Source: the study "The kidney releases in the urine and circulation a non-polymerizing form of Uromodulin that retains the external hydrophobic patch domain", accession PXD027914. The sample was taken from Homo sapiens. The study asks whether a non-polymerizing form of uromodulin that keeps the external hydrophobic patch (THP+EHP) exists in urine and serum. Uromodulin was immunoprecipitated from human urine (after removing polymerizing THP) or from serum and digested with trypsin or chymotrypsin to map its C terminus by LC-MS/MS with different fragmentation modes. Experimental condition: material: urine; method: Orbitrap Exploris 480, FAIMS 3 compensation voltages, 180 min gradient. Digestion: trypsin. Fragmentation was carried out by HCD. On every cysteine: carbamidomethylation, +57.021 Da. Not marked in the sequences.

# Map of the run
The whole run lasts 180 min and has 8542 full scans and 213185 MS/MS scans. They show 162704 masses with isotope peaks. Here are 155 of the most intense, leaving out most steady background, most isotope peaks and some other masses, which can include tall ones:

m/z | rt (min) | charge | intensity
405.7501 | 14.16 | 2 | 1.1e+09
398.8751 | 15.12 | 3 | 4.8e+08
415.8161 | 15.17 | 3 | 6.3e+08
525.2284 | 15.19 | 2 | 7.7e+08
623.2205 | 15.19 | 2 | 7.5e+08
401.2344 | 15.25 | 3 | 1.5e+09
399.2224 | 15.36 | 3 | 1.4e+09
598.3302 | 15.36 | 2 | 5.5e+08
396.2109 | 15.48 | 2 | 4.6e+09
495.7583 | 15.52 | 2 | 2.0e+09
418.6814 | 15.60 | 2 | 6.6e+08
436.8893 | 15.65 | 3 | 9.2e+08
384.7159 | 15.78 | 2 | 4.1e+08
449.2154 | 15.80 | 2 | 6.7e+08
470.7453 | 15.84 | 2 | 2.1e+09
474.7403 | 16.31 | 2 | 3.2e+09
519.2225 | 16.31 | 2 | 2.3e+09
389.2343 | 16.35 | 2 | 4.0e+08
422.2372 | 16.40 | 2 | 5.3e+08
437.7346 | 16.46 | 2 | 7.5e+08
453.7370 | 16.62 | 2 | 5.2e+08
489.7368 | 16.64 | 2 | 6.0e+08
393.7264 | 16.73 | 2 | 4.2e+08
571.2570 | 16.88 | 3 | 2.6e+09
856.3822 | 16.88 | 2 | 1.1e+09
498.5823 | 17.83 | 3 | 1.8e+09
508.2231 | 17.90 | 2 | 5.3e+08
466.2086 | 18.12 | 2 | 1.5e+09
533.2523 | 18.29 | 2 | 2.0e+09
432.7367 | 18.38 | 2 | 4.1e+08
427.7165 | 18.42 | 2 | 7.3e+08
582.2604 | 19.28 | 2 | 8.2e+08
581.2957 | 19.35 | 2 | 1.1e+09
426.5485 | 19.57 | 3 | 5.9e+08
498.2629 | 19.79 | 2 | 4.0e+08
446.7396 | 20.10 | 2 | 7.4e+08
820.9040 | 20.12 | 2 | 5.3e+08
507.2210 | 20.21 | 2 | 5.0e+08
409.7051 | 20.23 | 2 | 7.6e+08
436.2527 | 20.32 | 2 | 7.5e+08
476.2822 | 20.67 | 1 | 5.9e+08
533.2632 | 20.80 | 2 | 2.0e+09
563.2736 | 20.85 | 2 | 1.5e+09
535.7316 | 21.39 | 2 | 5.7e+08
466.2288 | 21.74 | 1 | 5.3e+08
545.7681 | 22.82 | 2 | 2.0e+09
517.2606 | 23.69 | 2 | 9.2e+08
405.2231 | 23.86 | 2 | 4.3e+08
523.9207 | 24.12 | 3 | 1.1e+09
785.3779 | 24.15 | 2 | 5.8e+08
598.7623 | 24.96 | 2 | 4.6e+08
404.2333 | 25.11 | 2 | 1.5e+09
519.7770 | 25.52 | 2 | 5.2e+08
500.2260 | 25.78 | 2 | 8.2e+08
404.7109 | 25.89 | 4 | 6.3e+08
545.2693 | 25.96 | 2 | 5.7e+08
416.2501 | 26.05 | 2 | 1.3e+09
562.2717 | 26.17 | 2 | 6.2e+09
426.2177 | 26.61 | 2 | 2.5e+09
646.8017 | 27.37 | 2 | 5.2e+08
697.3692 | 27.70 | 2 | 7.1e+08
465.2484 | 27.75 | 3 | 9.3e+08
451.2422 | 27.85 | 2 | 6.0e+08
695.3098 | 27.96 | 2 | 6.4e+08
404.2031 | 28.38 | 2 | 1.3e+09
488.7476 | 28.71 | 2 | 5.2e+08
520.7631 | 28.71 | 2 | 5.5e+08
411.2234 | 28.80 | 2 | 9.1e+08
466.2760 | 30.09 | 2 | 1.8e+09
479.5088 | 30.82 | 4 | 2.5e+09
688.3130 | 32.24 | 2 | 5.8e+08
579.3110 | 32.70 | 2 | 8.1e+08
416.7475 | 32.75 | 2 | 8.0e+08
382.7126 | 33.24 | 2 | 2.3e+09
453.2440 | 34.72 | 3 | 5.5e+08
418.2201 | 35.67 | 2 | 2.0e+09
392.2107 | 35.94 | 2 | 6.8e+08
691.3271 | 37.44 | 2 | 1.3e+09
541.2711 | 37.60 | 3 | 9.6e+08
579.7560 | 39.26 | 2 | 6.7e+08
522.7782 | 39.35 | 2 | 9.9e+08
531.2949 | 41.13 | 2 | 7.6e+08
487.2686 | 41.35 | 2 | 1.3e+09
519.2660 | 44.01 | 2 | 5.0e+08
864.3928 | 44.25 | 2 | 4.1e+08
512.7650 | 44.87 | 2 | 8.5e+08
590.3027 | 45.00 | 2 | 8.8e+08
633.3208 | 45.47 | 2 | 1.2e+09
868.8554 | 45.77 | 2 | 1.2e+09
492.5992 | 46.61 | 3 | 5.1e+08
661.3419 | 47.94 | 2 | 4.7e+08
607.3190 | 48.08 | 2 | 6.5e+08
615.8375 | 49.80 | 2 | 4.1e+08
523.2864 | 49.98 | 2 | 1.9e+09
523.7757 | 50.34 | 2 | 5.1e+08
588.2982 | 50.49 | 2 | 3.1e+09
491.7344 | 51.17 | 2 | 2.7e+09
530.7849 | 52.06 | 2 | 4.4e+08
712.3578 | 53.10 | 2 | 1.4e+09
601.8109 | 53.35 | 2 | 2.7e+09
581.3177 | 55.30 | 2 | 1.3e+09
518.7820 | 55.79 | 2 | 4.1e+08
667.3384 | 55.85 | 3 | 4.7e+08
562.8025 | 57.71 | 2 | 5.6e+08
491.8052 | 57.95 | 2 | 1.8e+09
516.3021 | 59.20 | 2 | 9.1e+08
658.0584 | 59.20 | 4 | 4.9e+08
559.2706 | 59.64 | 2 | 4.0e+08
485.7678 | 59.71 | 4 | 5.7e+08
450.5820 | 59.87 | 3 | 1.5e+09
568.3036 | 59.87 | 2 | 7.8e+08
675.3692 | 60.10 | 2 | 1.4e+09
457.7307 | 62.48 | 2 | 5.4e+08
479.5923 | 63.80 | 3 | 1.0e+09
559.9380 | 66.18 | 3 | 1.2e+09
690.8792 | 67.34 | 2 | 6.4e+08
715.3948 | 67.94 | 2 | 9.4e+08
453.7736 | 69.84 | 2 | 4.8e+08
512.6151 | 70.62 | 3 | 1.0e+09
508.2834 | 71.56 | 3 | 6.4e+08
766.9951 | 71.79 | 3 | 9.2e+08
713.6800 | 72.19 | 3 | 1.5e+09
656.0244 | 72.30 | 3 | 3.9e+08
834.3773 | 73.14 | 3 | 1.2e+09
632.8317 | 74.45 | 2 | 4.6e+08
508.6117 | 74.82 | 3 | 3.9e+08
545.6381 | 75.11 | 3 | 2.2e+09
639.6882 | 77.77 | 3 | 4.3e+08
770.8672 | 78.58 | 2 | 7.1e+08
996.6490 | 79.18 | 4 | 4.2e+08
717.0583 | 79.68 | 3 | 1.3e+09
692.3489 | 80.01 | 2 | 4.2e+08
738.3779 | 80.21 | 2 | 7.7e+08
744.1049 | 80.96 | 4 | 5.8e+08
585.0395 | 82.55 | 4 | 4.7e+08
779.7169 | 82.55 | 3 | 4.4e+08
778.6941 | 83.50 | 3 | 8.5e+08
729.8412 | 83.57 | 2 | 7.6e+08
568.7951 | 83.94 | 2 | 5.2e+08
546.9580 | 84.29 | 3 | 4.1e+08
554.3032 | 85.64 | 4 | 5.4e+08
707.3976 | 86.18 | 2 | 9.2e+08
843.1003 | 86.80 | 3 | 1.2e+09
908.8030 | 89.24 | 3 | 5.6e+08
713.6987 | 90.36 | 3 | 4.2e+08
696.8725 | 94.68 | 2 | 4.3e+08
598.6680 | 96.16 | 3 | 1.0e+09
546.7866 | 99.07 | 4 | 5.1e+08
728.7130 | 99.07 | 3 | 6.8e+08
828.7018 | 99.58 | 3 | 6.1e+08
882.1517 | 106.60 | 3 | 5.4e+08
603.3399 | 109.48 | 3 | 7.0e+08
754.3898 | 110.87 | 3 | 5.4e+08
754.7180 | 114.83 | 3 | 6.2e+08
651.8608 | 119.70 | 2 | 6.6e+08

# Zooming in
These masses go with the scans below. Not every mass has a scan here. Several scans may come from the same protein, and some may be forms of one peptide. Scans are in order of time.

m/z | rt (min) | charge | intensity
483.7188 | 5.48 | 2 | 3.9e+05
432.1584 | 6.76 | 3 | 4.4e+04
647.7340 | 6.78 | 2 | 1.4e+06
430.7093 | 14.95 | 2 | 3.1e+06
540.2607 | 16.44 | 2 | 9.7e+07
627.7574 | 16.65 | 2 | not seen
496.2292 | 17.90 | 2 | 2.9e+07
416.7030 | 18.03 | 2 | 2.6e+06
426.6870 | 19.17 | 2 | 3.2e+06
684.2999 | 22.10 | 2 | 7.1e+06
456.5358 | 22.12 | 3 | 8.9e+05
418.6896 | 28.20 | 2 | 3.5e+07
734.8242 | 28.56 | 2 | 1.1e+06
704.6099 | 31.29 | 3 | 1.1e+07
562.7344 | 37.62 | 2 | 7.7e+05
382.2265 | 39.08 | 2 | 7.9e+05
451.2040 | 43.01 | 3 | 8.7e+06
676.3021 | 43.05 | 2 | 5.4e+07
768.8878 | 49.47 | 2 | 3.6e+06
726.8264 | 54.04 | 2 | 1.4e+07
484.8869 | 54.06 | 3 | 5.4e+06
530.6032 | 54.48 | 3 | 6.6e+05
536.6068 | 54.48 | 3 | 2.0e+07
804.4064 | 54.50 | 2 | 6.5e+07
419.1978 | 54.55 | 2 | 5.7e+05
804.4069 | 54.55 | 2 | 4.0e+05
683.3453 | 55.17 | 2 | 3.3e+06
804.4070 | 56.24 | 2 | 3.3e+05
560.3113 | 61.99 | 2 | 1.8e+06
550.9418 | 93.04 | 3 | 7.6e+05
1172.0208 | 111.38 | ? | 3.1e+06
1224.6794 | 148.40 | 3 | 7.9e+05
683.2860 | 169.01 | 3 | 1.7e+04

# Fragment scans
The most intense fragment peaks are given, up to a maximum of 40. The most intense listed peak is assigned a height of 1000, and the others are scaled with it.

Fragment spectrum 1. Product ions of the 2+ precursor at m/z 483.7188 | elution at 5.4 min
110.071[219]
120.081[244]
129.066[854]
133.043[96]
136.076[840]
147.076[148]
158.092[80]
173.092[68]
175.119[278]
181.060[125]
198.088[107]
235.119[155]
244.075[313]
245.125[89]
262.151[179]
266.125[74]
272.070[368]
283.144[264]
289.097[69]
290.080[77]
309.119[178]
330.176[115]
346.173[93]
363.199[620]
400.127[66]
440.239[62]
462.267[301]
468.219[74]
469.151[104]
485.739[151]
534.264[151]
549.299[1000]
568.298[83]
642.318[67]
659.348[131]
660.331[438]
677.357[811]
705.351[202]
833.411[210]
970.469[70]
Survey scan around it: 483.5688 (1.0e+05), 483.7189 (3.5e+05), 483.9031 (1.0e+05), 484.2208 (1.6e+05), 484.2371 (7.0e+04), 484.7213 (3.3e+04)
Call: ECQSVTSR [very strong]
Fragment annotation: 175.119 is y1, 262.151 is y2, 363.199 is y3, 462.267 is y4, 549.299 is y5, 677.357 is y6, 290.080 is b2, 158.092 is y1-NH3, 245.125 is y2-NH3, 346.173 is y3-NH3, 659.348 is y6-H2O, 660.331 is y6-NH3, 330.176 is y6-H2O^2, 272.070 is b2-H2O, 400.127 is b3-H2O, 289.097 is int CQ, 133.043 is immonium C(cam)

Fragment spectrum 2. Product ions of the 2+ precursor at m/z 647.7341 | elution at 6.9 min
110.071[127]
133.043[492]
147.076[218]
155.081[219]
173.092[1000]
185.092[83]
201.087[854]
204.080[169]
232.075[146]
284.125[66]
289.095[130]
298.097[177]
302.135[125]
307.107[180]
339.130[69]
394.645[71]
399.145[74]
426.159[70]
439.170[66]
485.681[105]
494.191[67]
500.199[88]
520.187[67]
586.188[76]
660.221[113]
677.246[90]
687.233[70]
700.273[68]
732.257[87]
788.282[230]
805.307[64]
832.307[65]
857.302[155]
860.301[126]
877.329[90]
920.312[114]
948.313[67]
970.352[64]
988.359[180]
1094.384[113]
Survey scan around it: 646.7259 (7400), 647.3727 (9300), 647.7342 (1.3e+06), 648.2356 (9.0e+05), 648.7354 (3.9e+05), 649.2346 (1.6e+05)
Call: AETTCHCQCAG [very strong]
Fragment annotation: 147.076 is y2, 307.107 is y3, 732.257 is y6, 1094.384 is y9, 201.087 is b2, 302.135 is b3, 700.273 is b6, 860.301 is b7, 988.359 is b8, 289.095 is y3-H2O, 284.125 is b3-H2O, 970.352 is b8-H2O, 485.681 is b8-H2O^2, 173.092 is a2, 832.307 is a7, 204.080 is int CA-CO, 232.075 is int CA, 298.097 is int CH, 399.145 is int TCH, 586.188 is int CHCQ, 110.071 is immonium H, 133.043 is immonium C(cam)

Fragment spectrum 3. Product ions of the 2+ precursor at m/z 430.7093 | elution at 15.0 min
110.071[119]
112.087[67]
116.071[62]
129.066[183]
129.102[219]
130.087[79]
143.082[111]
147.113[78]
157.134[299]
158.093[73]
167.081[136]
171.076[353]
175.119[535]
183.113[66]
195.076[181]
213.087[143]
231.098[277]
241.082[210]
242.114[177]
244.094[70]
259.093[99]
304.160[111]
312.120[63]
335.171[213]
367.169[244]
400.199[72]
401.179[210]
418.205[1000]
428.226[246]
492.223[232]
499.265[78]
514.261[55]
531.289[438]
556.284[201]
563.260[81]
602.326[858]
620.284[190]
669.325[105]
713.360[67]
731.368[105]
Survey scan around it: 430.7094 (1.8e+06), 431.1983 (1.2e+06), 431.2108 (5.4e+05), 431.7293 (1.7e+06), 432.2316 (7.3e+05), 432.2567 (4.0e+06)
Call: EEAINER [very strong]
Fragment annotation: 175.119 is y1, 304.160 is y2, 418.205 is y3, 531.289 is y4, 602.326 is y5, 731.368 is y6, 259.093 is b2, 158.093 is y1-NH3, 400.199 is y3-H2O, 401.179 is y3-NH3, 514.261 is y4-NH3, 713.360 is y6-H2O, 241.082 is b2-H2O, 312.120 is b3-H2O, 231.098 is a2, 244.094 is int NE, 112.087 is immonium R-NH3

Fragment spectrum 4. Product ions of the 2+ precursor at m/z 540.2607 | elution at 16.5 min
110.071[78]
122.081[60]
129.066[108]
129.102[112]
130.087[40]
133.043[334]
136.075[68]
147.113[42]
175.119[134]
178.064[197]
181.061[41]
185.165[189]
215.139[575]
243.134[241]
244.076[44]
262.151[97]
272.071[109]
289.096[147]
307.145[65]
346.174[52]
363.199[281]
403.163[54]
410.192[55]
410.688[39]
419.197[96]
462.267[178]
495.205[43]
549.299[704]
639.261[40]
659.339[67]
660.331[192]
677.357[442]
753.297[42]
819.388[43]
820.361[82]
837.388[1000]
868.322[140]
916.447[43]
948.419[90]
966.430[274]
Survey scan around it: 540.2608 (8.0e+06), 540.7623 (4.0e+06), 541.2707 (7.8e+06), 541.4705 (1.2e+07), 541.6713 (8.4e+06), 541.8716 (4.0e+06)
Compared with scan 1, this peptide measures about 113.08 Da heavier. The peaks in common include that scan's y1, y2, y3, y4, y5 and y6. Shifted by that mass: that scan's b2 to 403.163 (b3 here).
Call: LECQSVTSR [very strong]
Fragment annotation: 175.119 is y1, 262.151 is y2, 363.199 is y3, 462.267 is y4, 549.299 is y5, 677.357 is y6, 837.388 is y7, 419.197 is y7^2, 966.430 is y8, 243.134 is b2, 403.163 is b3, 346.174 is y3-NH3, 660.331 is y6-NH3, 820.361 is y7-NH3, 410.192 is y7-H2O^2, 410.688 is y7-NH3^2, 948.419 is y8-H2O, 215.139 is a2, 289.096 is int CQ, 133.043 is immonium C(cam)

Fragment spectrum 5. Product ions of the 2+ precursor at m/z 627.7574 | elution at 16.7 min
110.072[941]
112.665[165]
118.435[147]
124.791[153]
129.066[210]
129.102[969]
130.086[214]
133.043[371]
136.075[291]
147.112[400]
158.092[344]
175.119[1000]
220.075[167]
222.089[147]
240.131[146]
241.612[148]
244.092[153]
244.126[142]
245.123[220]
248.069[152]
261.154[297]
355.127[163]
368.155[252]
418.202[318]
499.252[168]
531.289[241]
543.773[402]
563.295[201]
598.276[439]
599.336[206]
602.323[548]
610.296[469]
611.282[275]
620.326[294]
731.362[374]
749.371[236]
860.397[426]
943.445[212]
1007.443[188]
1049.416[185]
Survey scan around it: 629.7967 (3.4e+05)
Compared with scan 3, the neutral mass is about 394.10 Da heavier. The peaks in common include that scan's y1, y3, y4, y5 and y6.
Call: CSM[+15.9949]EEAINER [very strong]
Fragment annotation: 175.119 is y1, 418.202 is y3, 531.289 is y4, 602.323 is y5, 731.362 is y6, 860.397 is y7, 1007.443 is y8, 248.069 is b2, 158.092 is y1-NH3, 943.445 is y8-CH4SO, 133.043 is a1, 220.075 is a2

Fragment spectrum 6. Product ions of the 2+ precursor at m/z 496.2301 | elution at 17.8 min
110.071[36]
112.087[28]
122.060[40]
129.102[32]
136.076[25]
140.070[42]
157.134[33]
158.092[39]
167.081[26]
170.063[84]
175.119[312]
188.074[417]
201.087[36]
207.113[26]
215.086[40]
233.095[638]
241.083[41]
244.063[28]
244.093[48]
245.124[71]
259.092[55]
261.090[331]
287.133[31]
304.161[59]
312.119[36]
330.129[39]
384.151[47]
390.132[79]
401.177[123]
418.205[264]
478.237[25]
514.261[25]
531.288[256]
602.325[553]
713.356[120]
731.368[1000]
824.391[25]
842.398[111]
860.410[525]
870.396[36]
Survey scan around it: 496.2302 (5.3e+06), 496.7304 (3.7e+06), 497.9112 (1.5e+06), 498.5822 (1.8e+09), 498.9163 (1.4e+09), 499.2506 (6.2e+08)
Compared with scan 3, this peptide measures about 131.04 Da heavier. The peaks in common include scan 3's y1, y2, y3, y4, y5 and y6. Shifted by that mass: that scan's b2 to 390.132 (b3 here).
Call: MEEAINER [very strong]
Fragment annotation: 175.119 is y1, 304.161 is y2, 418.205 is y3, 531.288 is y4, 602.325 is y5, 731.368 is y6, 860.410 is y7, 261.090 is b2, 390.132 is b3, 158.092 is y1-NH3, 287.133 is y2-NH3, 401.177 is y3-NH3, 514.261 is y4-NH3, 713.356 is y6-H2O, 842.398 is y7-H2O, 233.095 is a2, 201.087 is int EA, 241.083 is int EE-H2O, 244.093 is int NE, 259.092 is int EE, 312.119 is int EEA-H2O, 330.129 is int EEA, 112.087 is immonium R-NH3

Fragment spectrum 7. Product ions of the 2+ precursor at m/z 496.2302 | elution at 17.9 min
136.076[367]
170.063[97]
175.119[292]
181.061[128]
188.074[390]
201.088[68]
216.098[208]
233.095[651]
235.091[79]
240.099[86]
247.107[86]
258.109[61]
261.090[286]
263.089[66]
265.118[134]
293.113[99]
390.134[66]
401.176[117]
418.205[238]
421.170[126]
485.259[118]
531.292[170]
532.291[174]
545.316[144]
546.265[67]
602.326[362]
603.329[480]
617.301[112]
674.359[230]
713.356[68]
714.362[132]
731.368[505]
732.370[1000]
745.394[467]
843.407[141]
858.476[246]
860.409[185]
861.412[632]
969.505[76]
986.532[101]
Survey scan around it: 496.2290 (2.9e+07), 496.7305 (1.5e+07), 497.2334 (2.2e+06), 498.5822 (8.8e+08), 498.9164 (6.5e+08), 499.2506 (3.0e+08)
Same precursor as scan 6 and at about the same time. The peaks in common include scan 6's b2, b3, y1, y3, y4, y5, y6 and y7.
Call: MEEAINER [very strong]
Fragment annotation: 175.119 is y1, 418.205 is y3, 531.292 is y4, 602.326 is y5, 731.368 is y6, 860.409 is y7, 261.090 is b2, 390.134 is b3, 401.176 is y3-NH3, 713.356 is y6-H2O, 233.095 is a2

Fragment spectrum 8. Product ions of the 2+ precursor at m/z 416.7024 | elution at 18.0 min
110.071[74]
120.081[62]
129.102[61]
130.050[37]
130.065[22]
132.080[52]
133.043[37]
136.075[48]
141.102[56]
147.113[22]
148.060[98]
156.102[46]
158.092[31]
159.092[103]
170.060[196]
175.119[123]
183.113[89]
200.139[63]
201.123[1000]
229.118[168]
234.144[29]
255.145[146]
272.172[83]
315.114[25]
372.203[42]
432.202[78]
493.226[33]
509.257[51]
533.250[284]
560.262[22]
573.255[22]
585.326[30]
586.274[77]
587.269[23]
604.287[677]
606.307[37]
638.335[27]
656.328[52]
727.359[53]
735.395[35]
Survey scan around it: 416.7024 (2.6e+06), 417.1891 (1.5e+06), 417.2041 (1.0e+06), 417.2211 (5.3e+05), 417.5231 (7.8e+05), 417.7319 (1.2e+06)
Call: DLATCPR [very strong]
Fragment annotation: 175.119 is y1, 272.172 is y2, 432.202 is y3, 533.250 is y4, 604.287 is y5, 229.118 is b2, 158.092 is y1-NH3, 255.145 is y2-NH3, 586.274 is y5-H2O, 201.123 is a2, 133.043 is immonium C(cam)

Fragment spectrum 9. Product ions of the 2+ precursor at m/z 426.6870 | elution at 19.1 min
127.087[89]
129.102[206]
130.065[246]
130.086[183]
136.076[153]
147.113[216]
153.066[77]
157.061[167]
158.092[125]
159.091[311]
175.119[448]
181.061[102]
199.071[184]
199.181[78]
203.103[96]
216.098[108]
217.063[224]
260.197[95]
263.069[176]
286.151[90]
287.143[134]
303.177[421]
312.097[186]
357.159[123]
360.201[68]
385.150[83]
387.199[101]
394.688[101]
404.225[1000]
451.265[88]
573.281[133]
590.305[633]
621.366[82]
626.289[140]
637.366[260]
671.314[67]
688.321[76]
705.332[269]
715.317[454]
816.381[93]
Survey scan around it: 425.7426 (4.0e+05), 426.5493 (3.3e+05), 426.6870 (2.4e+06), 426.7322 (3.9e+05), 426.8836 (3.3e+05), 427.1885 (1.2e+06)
Call: M[+15.9949]DWTGAR [very strong]
Fragment annotation: 175.119 is y1, 303.177 is y3, 404.225 is y4, 590.305 is y5, 705.332 is y6, 263.069 is b2, 158.092 is y1-NH3, 286.151 is y3-NH3, 387.199 is y4-NH3, 573.281 is y5-NH3, 287.143 is y5-NH3^2, 199.071 is b2-CH4SO, 385.150 is b3-CH4SO, 394.688 is precursor-CH4SO^2, 159.091 is immonium W

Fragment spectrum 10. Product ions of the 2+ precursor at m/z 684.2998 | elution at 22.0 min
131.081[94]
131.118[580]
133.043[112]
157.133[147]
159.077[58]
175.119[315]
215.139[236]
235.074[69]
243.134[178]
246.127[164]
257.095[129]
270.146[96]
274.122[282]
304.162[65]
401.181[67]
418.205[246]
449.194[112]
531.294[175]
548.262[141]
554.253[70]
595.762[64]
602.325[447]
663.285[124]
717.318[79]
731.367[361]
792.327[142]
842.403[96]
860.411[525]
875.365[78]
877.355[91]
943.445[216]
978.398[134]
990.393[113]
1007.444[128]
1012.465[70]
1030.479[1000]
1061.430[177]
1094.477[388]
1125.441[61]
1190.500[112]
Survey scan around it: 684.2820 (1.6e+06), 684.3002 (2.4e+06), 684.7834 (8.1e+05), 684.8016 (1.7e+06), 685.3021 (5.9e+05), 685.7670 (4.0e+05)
Relative to scan 5, this peptide measures about 113.08 Da heavier. Recurring here: scan 5's y1, y3, y4, y5, y6, y7 and y8.
Call: LCSM[+15.9949]EEAINER [very strong]
Fragment annotation: 175.119 is y1, 304.162 is y2, 418.205 is y3, 531.294 is y4, 602.325 is y5, 731.367 is y6, 860.411 is y7, 1007.444 is y8, 1094.477 is y9, 274.122 is b2, 401.181 is y3-NH3, 842.403 is y7-H2O, 943.445 is y8-CH4SO, 1030.479 is y9-CH4SO, 246.127 is a2, 235.074 is int SM[+15.9949], 133.043 is immonium C(cam)

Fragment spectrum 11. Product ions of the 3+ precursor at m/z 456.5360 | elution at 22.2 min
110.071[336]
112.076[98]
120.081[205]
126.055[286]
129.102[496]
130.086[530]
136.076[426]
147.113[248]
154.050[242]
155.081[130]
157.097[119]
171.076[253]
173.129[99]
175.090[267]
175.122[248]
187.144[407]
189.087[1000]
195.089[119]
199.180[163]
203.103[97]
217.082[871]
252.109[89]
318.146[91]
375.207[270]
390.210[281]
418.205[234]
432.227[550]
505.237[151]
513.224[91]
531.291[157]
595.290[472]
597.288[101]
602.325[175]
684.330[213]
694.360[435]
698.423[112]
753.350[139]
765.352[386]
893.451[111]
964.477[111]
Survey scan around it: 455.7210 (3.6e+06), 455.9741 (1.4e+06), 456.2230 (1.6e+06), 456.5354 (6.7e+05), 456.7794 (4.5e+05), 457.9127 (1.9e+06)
The same neutral mass as scan 10, in a different charge state and at about the same time. Shared peaks include scan 10's y1, y3, y4 and y5.
Call: LCSM[+15.9949]EEAINER [moderate]
Fragment annotation: 175.122 is y1, 418.205 is y3, 531.291 is y4, 602.325 is y5

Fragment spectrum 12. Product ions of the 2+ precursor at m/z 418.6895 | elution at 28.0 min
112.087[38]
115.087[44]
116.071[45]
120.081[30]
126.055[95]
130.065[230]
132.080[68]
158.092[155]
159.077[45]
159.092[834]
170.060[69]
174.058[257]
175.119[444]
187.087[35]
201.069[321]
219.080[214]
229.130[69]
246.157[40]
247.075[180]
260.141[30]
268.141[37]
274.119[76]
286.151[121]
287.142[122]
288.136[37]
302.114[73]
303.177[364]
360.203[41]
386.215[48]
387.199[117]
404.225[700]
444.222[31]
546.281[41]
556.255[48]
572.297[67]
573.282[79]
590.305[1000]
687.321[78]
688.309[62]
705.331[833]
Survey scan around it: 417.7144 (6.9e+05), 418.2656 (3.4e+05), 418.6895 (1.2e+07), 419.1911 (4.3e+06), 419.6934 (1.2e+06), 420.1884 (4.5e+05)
Compared with scan 9, the neutral mass is about 16.00 Da lighter. Recurring here: that scan's y1, y3, y4, y5 and y6. Shifted by that mass: scan 9's b2 to 247.075.
Call: MDWTGAR [very strong]
Fragment annotation: 175.119 is y1, 246.157 is y2, 303.177 is y3, 404.225 is y4, 590.305 is y5, 705.331 is y6, 247.075 is b2, 158.092 is y1-NH3, 229.130 is y2-NH3, 286.151 is y3-NH3, 386.215 is y4-H2O, 387.199 is y4-NH3, 572.297 is y5-H2O, 573.282 is y5-NH3, 287.142 is y5-NH3^2, 687.321 is y6-H2O, 688.309 is y6-NH3, 219.080 is a2, 159.077 is int TG, 260.141 is int WT-CO, 274.119 is int DW-CO, 288.136 is int WT, 302.114 is int DW, 112.087 is immonium R-NH3, 159.092 is immonium W

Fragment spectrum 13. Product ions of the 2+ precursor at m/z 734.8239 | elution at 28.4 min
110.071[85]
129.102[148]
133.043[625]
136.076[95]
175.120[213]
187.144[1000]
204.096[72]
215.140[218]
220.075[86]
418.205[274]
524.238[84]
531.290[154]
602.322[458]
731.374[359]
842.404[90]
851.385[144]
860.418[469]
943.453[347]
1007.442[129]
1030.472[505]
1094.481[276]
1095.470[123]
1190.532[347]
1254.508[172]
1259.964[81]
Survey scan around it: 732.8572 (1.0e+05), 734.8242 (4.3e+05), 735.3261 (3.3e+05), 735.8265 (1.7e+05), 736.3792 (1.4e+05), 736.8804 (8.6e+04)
Relative to scan 10, the neutral mass is about 101.05 Da heavier. Recurring here: scan 10's y1, y3, y4, y5, y6, y7, y8 and y9.
Call: TLCSM[+15.9949]EEAINER [very strong]
Fragment annotation: 175.120 is y1, 418.205 is y3, 531.290 is y4, 602.322 is y5, 731.374 is y6, 860.418 is y7, 1007.442 is y8, 1094.481 is y9, 1254.508 is y10, 215.140 is b2, 842.404 is y7-H2O, 943.453 is y8-CH4SO, 187.144 is a2, 133.043 is immonium C(cam)

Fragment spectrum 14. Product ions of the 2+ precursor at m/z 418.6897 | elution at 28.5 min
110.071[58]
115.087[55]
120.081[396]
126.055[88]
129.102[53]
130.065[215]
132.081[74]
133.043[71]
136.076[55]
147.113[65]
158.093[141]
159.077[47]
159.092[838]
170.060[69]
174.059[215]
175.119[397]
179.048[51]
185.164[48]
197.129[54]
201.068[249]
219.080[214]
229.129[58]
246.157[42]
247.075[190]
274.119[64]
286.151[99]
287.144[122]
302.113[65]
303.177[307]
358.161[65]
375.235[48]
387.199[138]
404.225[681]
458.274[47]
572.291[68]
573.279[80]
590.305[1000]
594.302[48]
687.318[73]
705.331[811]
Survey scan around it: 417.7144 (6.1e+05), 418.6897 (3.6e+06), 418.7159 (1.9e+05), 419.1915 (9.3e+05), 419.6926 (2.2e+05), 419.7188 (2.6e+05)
Same precursor as scan 12. The peaks in common include that scan's b2, y1, y2, y3, y4, y5 and y6.
Call: MDWTGAR [very strong]
Fragment annotation: 175.119 is y1, 246.157 is y2, 303.177 is y3, 404.225 is y4, 590.305 is y5, 705.331 is y6, 247.075 is b2, 158.093 is y1-NH3, 229.129 is y2-NH3, 286.151 is y3-NH3, 387.199 is y4-NH3, 572.291 is y5-H2O, 573.279 is y5-NH3, 287.144 is y5-NH3^2, 687.318 is y6-H2O, 219.080 is a2, 159.077 is int TG, 274.119 is int DW-CO, 302.113 is int DW, 159.092 is immonium W

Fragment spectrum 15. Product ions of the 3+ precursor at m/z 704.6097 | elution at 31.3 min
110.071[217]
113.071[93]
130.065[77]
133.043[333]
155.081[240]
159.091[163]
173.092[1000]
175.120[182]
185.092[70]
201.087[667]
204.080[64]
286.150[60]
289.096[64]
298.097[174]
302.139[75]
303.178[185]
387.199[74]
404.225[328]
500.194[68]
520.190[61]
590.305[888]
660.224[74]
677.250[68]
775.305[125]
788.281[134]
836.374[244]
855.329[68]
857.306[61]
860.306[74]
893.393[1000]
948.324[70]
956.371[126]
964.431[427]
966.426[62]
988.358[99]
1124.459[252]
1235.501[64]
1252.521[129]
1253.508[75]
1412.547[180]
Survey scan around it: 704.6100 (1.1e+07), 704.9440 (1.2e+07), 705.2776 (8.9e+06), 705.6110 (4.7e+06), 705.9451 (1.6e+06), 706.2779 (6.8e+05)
Against scan 2, the neutral mass is about 817.35 Da heavier. Recurring here: that scan's b2, b3, b7 and b8. Moved by the same mass: that scan's y2 to 964.431 (y9 here), y3 to 1124.459 (y10 here).
Call: AETTCHCQCAGMDWTGAR [very strong]
Fragment annotation: 175.120 is y1, 303.178 is y3, 404.225 is y4, 590.305 is y5, 836.374 is y7, 893.393 is y8, 964.431 is y9, 1124.459 is y10, 1252.521 is y11, 1412.547 is y12, 775.305 is y13^2, 855.329 is y14^2, 956.371 is y16^2, 201.087 is b2, 302.139 is b3, 860.306 is b7, 988.358 is b8, 286.150 is y3-NH3, 387.199 is y4-NH3, 1235.501 is y11-NH3, 173.092 is a2, 289.096 is int CQ, 298.097 is int CH, 500.194 is int TTCH, 110.071 is immonium H, 133.043 is immonium C(cam), 159.091 is immonium W

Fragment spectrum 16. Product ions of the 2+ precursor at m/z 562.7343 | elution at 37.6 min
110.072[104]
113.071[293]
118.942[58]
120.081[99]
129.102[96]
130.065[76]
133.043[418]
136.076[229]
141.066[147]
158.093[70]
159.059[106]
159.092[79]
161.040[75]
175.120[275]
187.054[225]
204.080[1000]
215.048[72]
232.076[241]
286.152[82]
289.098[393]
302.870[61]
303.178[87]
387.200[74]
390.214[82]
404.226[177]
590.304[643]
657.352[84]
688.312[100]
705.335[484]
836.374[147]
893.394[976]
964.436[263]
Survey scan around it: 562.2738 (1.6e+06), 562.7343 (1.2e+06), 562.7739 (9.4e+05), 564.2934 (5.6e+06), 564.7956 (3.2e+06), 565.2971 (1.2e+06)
Against scan 14, the neutral mass is about 288.09 Da heavier. The peaks in common include scan 14's y1, y3, y4, y5 and y6.
Call: CAGMDWTGAR [very strong]
Fragment annotation: 175.120 is y1, 303.178 is y3, 404.226 is y4, 590.304 is y5, 705.335 is y6, 836.374 is y7, 893.394 is y8, 964.436 is y9, 232.076 is b2, 289.098 is b3, 158.093 is y1-NH3, 286.152 is y3-NH3, 387.200 is y4-NH3, 688.312 is y6-NH3, 133.043 is a1, 204.080 is a2, 159.092 is immonium W

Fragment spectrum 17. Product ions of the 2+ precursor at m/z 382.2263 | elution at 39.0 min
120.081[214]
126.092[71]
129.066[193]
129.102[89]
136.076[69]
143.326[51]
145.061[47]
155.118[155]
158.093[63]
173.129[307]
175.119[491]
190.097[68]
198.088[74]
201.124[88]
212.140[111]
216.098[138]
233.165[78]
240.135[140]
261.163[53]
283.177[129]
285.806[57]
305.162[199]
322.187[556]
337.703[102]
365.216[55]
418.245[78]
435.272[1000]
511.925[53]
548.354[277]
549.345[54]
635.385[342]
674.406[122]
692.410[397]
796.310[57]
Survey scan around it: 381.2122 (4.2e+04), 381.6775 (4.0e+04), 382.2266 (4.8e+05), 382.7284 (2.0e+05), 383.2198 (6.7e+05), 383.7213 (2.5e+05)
Call: AGSLIFR [very strong]
Fragment annotation: 175.119 is y1, 322.187 is y2, 435.272 is y3, 548.354 is y4, 635.385 is y5, 692.410 is y6, 129.066 is b2, 216.098 is b3, 158.093 is y1-NH3, 305.162 is y2-NH3, 418.245 is y3-NH3, 674.406 is y6-H2O, 337.703 is y6-H2O^2, 198.088 is b3-H2O, 145.061 is int GS, 173.129 is int SL-CO, 201.124 is int SL, 120.081 is immonium F

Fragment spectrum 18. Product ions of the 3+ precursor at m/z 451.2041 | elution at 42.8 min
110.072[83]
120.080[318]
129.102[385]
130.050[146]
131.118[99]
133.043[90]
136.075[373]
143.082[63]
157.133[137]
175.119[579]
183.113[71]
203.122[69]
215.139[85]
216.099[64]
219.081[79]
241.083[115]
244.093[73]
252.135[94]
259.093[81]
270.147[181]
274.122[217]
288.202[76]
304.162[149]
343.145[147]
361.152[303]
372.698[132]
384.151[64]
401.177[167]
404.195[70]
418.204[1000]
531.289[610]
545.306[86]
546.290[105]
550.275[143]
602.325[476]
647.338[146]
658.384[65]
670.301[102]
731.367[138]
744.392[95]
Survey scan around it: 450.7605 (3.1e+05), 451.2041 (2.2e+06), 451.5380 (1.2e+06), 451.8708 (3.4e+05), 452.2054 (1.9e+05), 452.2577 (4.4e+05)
Compared with scan 10, the neutral mass is about 15.99 Da lighter. Recurring here: scan 10's b2, y1, y2, y3, y4, y5 and y6.
Call: LCSMEEAINER [very strong]
Fragment annotation: 175.119 is y1, 304.162 is y2, 418.204 is y3, 531.289 is y4, 602.325 is y5, 731.367 is y6, 274.122 is b2, 361.152 is b3, 401.177 is y3-NH3, 343.145 is b3-H2O, 216.099 is int NE-CO, 219.081 is int SM, 241.083 is int EE-H2O, 244.093 is int NE, 259.093 is int EE, 133.043 is immonium C(cam)

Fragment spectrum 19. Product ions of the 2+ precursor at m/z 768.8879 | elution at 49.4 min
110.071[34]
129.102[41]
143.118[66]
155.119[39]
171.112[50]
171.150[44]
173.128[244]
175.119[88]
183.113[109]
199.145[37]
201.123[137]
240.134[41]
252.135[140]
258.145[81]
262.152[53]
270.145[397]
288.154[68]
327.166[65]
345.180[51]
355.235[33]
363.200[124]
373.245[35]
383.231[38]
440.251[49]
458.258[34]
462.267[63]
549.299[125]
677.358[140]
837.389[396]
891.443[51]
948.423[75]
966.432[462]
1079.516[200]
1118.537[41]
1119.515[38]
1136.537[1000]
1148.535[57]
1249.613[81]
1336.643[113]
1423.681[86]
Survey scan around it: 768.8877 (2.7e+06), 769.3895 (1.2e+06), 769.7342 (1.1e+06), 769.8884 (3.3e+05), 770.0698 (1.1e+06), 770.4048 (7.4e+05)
Relative to scan 4, the neutral mass is about 457.25 Da heavier. Recurring here: scan 4's y1, y2, y3, y4, y5, y6, y7 and y8.
Call: ISSIGLECQSVTSR [very strong]
Fragment annotation: 175.119 is y1, 262.152 is y2, 363.200 is y3, 462.267 is y4, 549.299 is y5, 677.358 is y6, 837.389 is y7, 966.432 is y8, 1079.516 is y9, 1136.537 is y10, 1249.613 is y11, 1336.643 is y12, 1423.681 is y13, 201.123 is b2, 288.154 is b3, 458.258 is b5, 948.423 is y8-H2O, 1119.515 is y10-NH3, 183.113 is b2-H2O, 270.145 is b3-H2O, 383.231 is b4-H2O, 440.251 is b5-H2O, 173.128 is a2, 143.118 is int IG-CO, 171.112 is int IG, 240.134 is int SIG-H2O, 258.145 is int SIG, 345.180 is int SSIG

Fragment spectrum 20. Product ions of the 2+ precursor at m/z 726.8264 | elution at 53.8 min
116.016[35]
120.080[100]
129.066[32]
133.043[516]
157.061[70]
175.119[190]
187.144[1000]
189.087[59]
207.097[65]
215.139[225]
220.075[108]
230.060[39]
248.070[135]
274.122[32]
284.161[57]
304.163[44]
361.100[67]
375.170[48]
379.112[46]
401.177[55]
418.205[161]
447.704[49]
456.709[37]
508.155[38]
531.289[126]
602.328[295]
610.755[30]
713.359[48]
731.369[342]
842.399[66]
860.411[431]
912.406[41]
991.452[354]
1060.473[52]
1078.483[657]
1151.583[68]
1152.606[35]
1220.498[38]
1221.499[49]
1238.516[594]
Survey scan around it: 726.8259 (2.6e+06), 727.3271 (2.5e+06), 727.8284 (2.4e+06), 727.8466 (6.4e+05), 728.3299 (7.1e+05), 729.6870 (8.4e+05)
Compared with scan 13, the neutral mass is about 15.99 Da lighter. Shared peaks include that scan's b2, y1, y3, y4, y5, y6 and y7. Moved by the same mass: scan 13's y8 to 991.452, y9 to 1078.483, y10 to 1238.516.
Call: TLCSMEEAINER [very strong]
Fragment annotation: 175.119 is y1, 304.163 is y2, 418.205 is y3, 531.289 is y4, 602.328 is y5, 731.369 is y6, 860.411 is y7, 991.452 is y8, 1078.483 is y9, 1238.516 is y10, 215.139 is b2, 375.170 is b3, 401.177 is y3-NH3, 713.359 is y6-H2O, 842.399 is y7-H2O, 1060.473 is y9-H2O, 1220.498 is y10-H2O, 1221.499 is y10-NH3, 610.755 is y10-H2O^2, 187.144 is a2, 220.075 is int CS-CO, 230.060 is int CS-H2O, 248.070 is int CS, 274.122 is int LC, 361.100 is int CSM-H2O, 379.112 is int CSM, 508.155 is int CSME, 133.043 is immonium C(cam)

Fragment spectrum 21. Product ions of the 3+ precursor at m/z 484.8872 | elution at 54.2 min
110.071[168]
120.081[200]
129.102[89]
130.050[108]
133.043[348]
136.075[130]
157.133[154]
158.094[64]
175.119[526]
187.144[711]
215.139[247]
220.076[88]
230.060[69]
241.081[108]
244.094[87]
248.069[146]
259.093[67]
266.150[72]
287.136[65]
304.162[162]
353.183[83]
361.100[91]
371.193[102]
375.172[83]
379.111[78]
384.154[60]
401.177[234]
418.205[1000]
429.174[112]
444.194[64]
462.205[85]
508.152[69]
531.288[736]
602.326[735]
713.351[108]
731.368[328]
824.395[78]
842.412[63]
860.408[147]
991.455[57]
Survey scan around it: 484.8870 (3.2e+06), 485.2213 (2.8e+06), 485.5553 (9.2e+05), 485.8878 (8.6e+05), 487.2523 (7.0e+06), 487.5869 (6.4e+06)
The same neutral mass as scan 20, in a different charge state and at about the same time. Recurring here: that scan's y1, y2, y3, y4, y5, y6, y7 and y8.
Call: TLCSMEEAINER [very strong]
Fragment annotation: 175.119 is y1, 304.162 is y2, 418.205 is y3, 531.288 is y4, 266.150 is y4^2, 602.326 is y5, 731.368 is y6, 860.408 is y7, 991.455 is y8, 215.139 is b2, 375.172 is b3, 462.205 is b4, 158.094 is y1-NH3, 287.136 is y2-NH3, 401.177 is y3-NH3, 713.351 is y6-H2O, 444.194 is b4-H2O, 187.144 is a2, 220.076 is int CS-CO, 230.060 is int CS-H2O, 241.081 is int EE-H2O, 244.094 is int NE, 248.069 is int CS, 259.093 is int EE, 361.100 is int CSM-H2O, 379.111 is int CSM, 508.152 is int CSME, 133.043 is immonium C(cam)

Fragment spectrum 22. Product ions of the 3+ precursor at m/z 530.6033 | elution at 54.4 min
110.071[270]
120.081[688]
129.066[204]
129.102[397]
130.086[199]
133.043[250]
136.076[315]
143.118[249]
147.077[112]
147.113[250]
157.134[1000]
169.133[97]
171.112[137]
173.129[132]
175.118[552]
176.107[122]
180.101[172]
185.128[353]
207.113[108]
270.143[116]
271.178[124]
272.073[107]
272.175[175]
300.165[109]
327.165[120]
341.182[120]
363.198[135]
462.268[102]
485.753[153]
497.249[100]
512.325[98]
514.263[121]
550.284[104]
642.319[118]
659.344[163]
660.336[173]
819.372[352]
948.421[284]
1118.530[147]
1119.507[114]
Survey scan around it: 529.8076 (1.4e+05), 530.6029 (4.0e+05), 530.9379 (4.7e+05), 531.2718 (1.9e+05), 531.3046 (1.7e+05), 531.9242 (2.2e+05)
Against scan 19, this peptide measures about 53.03 Da heavier. Recurring here: scan 19's y1, y3 and y4.
Call: AISSIGLECQS[-18.0106]VTSR [strong]
Fragment annotation: 175.118 is y1, 363.198 is y3, 462.268 is y4, 659.344 is y6, 819.372 is y7, 948.421 is y8, 1118.530 is y10, 185.128 is b2, 514.263 is y5-NH3, 642.319 is y6-NH3, 341.182 is b4-H2O, 157.134 is a2, 270.143 is int S[-18.0106]VT, 133.043 is immonium C(cam)

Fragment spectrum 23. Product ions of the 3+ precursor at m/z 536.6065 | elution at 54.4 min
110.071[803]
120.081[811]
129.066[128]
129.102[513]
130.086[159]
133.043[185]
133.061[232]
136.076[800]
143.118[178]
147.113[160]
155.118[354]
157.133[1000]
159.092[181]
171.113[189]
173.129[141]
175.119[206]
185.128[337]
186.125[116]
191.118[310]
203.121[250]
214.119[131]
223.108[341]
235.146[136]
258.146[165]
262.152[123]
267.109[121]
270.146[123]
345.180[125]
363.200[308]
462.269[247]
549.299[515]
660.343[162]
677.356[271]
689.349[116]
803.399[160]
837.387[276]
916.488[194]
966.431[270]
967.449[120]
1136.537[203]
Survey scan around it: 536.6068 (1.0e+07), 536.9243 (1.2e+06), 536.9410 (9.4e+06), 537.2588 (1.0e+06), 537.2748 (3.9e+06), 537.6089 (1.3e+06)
Compared with scan 22, the neutral mass is about 18.01 Da heavier. Recurring here: that scan's b2, y1, y3 and y4. Shifted by that mass: that scan's y6 to 677.356, y7 to 837.387, y8 to 966.431, y10 to 1136.537.
Call: AISSIGLECQSVTSR [very strong]
Fragment annotation: 175.119 is y1, 262.152 is y2, 363.200 is y3, 462.269 is y4, 549.299 is y5, 677.356 is y6, 837.387 is y7, 966.431 is y8, 1136.537 is y10, 185.128 is b2, 157.133 is a2, 258.146 is int SIG, 133.043 is immonium C(cam)

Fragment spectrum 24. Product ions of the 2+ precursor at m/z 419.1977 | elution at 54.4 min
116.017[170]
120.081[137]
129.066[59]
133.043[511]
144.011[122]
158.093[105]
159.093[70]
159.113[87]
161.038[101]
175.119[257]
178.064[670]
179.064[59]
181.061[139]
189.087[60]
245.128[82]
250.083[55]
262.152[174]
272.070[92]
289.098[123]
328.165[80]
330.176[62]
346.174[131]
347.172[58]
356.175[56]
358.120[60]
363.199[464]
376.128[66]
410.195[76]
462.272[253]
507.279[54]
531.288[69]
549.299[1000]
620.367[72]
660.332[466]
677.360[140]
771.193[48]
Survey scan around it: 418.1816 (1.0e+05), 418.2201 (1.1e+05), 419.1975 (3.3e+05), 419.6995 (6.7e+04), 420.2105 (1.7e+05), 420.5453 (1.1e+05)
Compared with scan 1, the neutral mass is about 129.04 Da lighter. Recurring here: that scan's y1, y2, y3, y4, y5 and y6.
Call: CQSVTSR [very strong]
Fragment annotation: 175.119 is y1, 262.152 is y2, 363.199 is y3, 462.272 is y4, 549.299 is y5, 677.360 is y6, 289.098 is b2, 376.128 is b3, 158.093 is y1-NH3, 245.128 is y2-NH3, 346.174 is y3-NH3, 531.288 is y5-H2O, 660.332 is y6-NH3, 330.176 is y6-H2O^2, 272.070 is b2-NH3, 358.120 is b3-H2O, 133.043 is a1, 410.195 is precursor-H2O^2, 189.087 is int TS

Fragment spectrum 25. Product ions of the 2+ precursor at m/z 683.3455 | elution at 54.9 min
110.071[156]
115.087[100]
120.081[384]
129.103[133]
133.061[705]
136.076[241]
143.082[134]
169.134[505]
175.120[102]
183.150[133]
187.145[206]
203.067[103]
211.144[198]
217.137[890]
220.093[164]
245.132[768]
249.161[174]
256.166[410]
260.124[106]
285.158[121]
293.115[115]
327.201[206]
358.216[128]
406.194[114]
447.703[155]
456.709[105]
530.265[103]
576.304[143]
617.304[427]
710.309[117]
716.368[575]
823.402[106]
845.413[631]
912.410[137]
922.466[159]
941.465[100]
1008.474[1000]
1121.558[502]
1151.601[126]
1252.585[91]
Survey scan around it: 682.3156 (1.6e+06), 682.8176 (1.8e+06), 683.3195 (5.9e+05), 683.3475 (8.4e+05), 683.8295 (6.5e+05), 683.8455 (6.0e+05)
Call: LMIYEVSNRPSG [very strong]
Fragment annotation: 260.124 is y3, 530.265 is y5, 617.304 is y6, 716.368 is y7, 845.413 is y8, 1008.474 is y9, 1121.558 is y10, 245.132 is b2, 358.216 is b3, 217.137 is a2, 293.115 is int YE, 406.194 is int IYE, 136.076 is immonium Y

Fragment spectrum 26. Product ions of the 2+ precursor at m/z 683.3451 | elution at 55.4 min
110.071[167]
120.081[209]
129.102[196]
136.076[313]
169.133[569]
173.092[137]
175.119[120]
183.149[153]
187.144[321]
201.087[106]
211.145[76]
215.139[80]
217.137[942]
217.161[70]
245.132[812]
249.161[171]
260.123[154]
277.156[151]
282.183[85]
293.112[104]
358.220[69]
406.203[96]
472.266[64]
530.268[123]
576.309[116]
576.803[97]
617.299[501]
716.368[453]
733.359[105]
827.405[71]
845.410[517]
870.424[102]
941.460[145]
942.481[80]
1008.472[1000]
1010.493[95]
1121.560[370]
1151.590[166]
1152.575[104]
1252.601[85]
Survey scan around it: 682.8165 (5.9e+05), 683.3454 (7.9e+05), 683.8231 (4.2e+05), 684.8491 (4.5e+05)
Same precursor as scan 25. Shared peaks include that scan's b3, y3, y5, y6, y7, y8, y9 and y10.
Call: LMIYEVSNRPSG [very strong]
Fragment annotation: 260.123 is y3, 530.268 is y5, 617.299 is y6, 716.368 is y7, 845.410 is y8, 1008.472 is y9, 1121.560 is y10, 1252.601 is y11, 245.132 is b2, 358.220 is b3, 827.405 is y8-H2O, 217.137 is a2, 249.161 is int IY-CO, 277.156 is int IY, 293.112 is int YE, 136.076 is immonium Y

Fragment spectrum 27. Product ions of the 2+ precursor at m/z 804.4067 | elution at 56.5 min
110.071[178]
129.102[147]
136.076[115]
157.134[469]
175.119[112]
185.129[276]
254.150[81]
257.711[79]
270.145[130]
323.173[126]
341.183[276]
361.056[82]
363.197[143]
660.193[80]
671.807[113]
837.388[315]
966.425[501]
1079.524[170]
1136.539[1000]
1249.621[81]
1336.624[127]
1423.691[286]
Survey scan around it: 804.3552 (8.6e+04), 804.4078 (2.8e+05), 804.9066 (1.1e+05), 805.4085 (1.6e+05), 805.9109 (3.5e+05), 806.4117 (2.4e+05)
The same neutral mass as scan 23, in a different charge state, but 2 min later. The peaks in common include scan 23's b2, y1, y3, y7, y8 and y10.
Call: AISSIGLECQSVTSR [very strong]
Fragment annotation: 175.119 is y1, 363.197 is y3, 837.388 is y7, 966.425 is y8, 1079.524 is y9, 1136.539 is y10, 1249.621 is y11, 1423.691 is y13, 185.129 is b2, 254.150 is b3-H2O, 341.183 is b4-H2O, 157.134 is a2

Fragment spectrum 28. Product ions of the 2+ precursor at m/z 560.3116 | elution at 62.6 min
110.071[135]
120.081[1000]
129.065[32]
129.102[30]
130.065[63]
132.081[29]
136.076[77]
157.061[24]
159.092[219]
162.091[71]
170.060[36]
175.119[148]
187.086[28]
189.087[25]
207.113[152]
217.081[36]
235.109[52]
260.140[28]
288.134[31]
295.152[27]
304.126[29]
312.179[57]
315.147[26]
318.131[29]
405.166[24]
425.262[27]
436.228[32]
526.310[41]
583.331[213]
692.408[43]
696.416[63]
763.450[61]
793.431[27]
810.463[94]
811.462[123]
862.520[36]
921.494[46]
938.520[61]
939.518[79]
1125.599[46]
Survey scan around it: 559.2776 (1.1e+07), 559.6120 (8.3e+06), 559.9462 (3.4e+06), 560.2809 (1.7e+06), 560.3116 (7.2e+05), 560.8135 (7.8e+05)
Call: QEVAGSLIFR [moderate]
Fragment annotation: 175.119 is y1, 692.408 is y6, 763.450 is y7, 862.520 is y8, 120.081 is immonium F

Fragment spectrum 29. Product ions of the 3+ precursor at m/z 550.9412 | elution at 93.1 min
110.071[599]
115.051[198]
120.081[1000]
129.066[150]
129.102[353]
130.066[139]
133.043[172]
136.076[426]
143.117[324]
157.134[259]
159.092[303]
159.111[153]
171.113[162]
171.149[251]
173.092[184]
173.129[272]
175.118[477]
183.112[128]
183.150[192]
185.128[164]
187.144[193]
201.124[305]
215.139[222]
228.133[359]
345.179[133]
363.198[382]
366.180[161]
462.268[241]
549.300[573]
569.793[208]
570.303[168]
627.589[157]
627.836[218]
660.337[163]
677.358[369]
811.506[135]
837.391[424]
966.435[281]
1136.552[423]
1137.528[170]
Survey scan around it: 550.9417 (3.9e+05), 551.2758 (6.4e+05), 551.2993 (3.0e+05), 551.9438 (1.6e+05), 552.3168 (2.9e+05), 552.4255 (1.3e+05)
Relative to scan 27, this peptide measures about 43.00 Da heavier. The peaks in common include scan 27's y1, y3, y7, y8 and y10. Moved by the same mass: scan 27's b2 to 228.133.
Call: [+43.0058]-AISSIGLECQSVTSR [moderate]
Fragment annotation: 175.118 is y1, 363.198 is y3, 462.268 is y4, 549.300 is y5, 677.358 is y6, 837.391 is y7, 966.435 is y8, 1136.552 is y10, 115.051 is b1, 228.133 is b2, 660.337 is y6-NH3, 345.179 is int SSIG, 133.043 is immonium C(cam)

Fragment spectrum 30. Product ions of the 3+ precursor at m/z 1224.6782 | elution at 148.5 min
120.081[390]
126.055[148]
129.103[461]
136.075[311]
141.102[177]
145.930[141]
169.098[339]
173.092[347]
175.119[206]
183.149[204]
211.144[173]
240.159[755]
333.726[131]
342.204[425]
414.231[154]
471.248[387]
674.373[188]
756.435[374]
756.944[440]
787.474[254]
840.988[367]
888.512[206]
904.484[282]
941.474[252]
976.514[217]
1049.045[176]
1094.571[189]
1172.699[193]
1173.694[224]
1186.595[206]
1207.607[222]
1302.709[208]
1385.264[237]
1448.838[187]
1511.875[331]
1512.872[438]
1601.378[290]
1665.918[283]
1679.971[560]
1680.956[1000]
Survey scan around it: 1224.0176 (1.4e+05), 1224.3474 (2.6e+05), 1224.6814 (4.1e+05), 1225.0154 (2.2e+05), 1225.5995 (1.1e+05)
Call: no peptide assigned

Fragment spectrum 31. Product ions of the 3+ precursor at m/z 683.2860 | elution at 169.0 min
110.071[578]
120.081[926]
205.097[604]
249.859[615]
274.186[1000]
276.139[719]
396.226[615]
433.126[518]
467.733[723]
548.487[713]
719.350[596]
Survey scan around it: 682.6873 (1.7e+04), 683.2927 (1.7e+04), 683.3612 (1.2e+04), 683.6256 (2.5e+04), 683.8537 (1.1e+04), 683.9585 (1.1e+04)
Call: GFAVTGCTCGSACGSWDVR [weak]
Fragment annotation: 274.186 is y2, 719.350 is y6, 205.097 is b2, 276.139 is b3, 120.081 is immonium F

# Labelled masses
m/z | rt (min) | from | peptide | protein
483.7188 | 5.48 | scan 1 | ECQSVTSR | RETN
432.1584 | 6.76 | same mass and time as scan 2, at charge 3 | AETTCHCQCAG | RETN
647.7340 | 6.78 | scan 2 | AETTCHCQCAG | RETN
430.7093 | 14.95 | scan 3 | EEAINER | RETN
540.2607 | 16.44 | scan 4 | LECQSVTSR | RETN
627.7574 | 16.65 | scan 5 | CSM[+15.9949]EEAINER | RETN
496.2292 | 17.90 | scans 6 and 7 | MEEAINER | RETN
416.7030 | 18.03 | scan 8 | DLATCPR | RETN
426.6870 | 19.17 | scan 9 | M[+15.9949]DWTGAR | RETN
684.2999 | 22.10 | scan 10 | LCSM[+15.9949]EEAINER | RETN
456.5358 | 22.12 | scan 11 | LCSM[+15.9949]EEAINER (uncertain) | RETN, if the peptide is right
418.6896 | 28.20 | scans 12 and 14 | MDWTGAR | RETN
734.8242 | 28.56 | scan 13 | TLCSM[+15.9949]EEAINER | RETN
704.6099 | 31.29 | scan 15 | AETTCHCQCAGMDWTGAR | RETN
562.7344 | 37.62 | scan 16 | CAGMDWTGAR | RETN
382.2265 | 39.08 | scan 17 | AGSLIFR | RETN
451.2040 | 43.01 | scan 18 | LCSMEEAINER | RETN
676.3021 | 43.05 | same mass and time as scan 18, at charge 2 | LCSMEEAINER | RETN
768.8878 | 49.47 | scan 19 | ISSIGLECQSVTSR | RETN
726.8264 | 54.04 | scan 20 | TLCSMEEAINER | RETN
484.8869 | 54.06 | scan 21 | TLCSMEEAINER | RETN
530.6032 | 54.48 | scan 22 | AISSIGLECQS[-18.0106]VTSR | RETN
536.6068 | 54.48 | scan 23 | AISSIGLECQSVTSR | RETN
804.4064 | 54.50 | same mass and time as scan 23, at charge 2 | AISSIGLECQSVTSR | RETN
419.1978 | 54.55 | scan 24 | CQSVTSR | RETN
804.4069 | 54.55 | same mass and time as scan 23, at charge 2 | AISSIGLECQSVTSR | RETN
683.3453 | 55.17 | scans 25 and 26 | LMIYEVSNRPSG | IGLV2-14 (or a close relative)
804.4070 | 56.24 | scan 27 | AISSIGLECQSVTSR | RETN
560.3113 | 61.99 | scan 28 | QEVAGSLIFR (uncertain) | RETN, if the peptide is right
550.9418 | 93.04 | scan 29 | [+43.0058]-AISSIGLECQSVTSR (uncertain) | RETN, if the peptide is right
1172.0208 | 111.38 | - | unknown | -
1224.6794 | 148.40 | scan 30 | unknown | -
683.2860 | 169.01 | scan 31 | GFAVTGCTCGSACGSWDVR (uncertain) | RETN, if the peptide is right

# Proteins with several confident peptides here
- Scans 1, 2, 3, 4, 5, 6, 7, 8, 9, 10, 12, 13, 14, 15, 16, 17, 18, 19, 20, 21, 22, 23, 24 and 27: 16 peptides of Resistin (RETN, Q9HD89). These scans cover residues 20-31, 36-57, 59-65 and 85-102 of its 108 residues. Scans 11, 28, 29 and 31 may belong here too.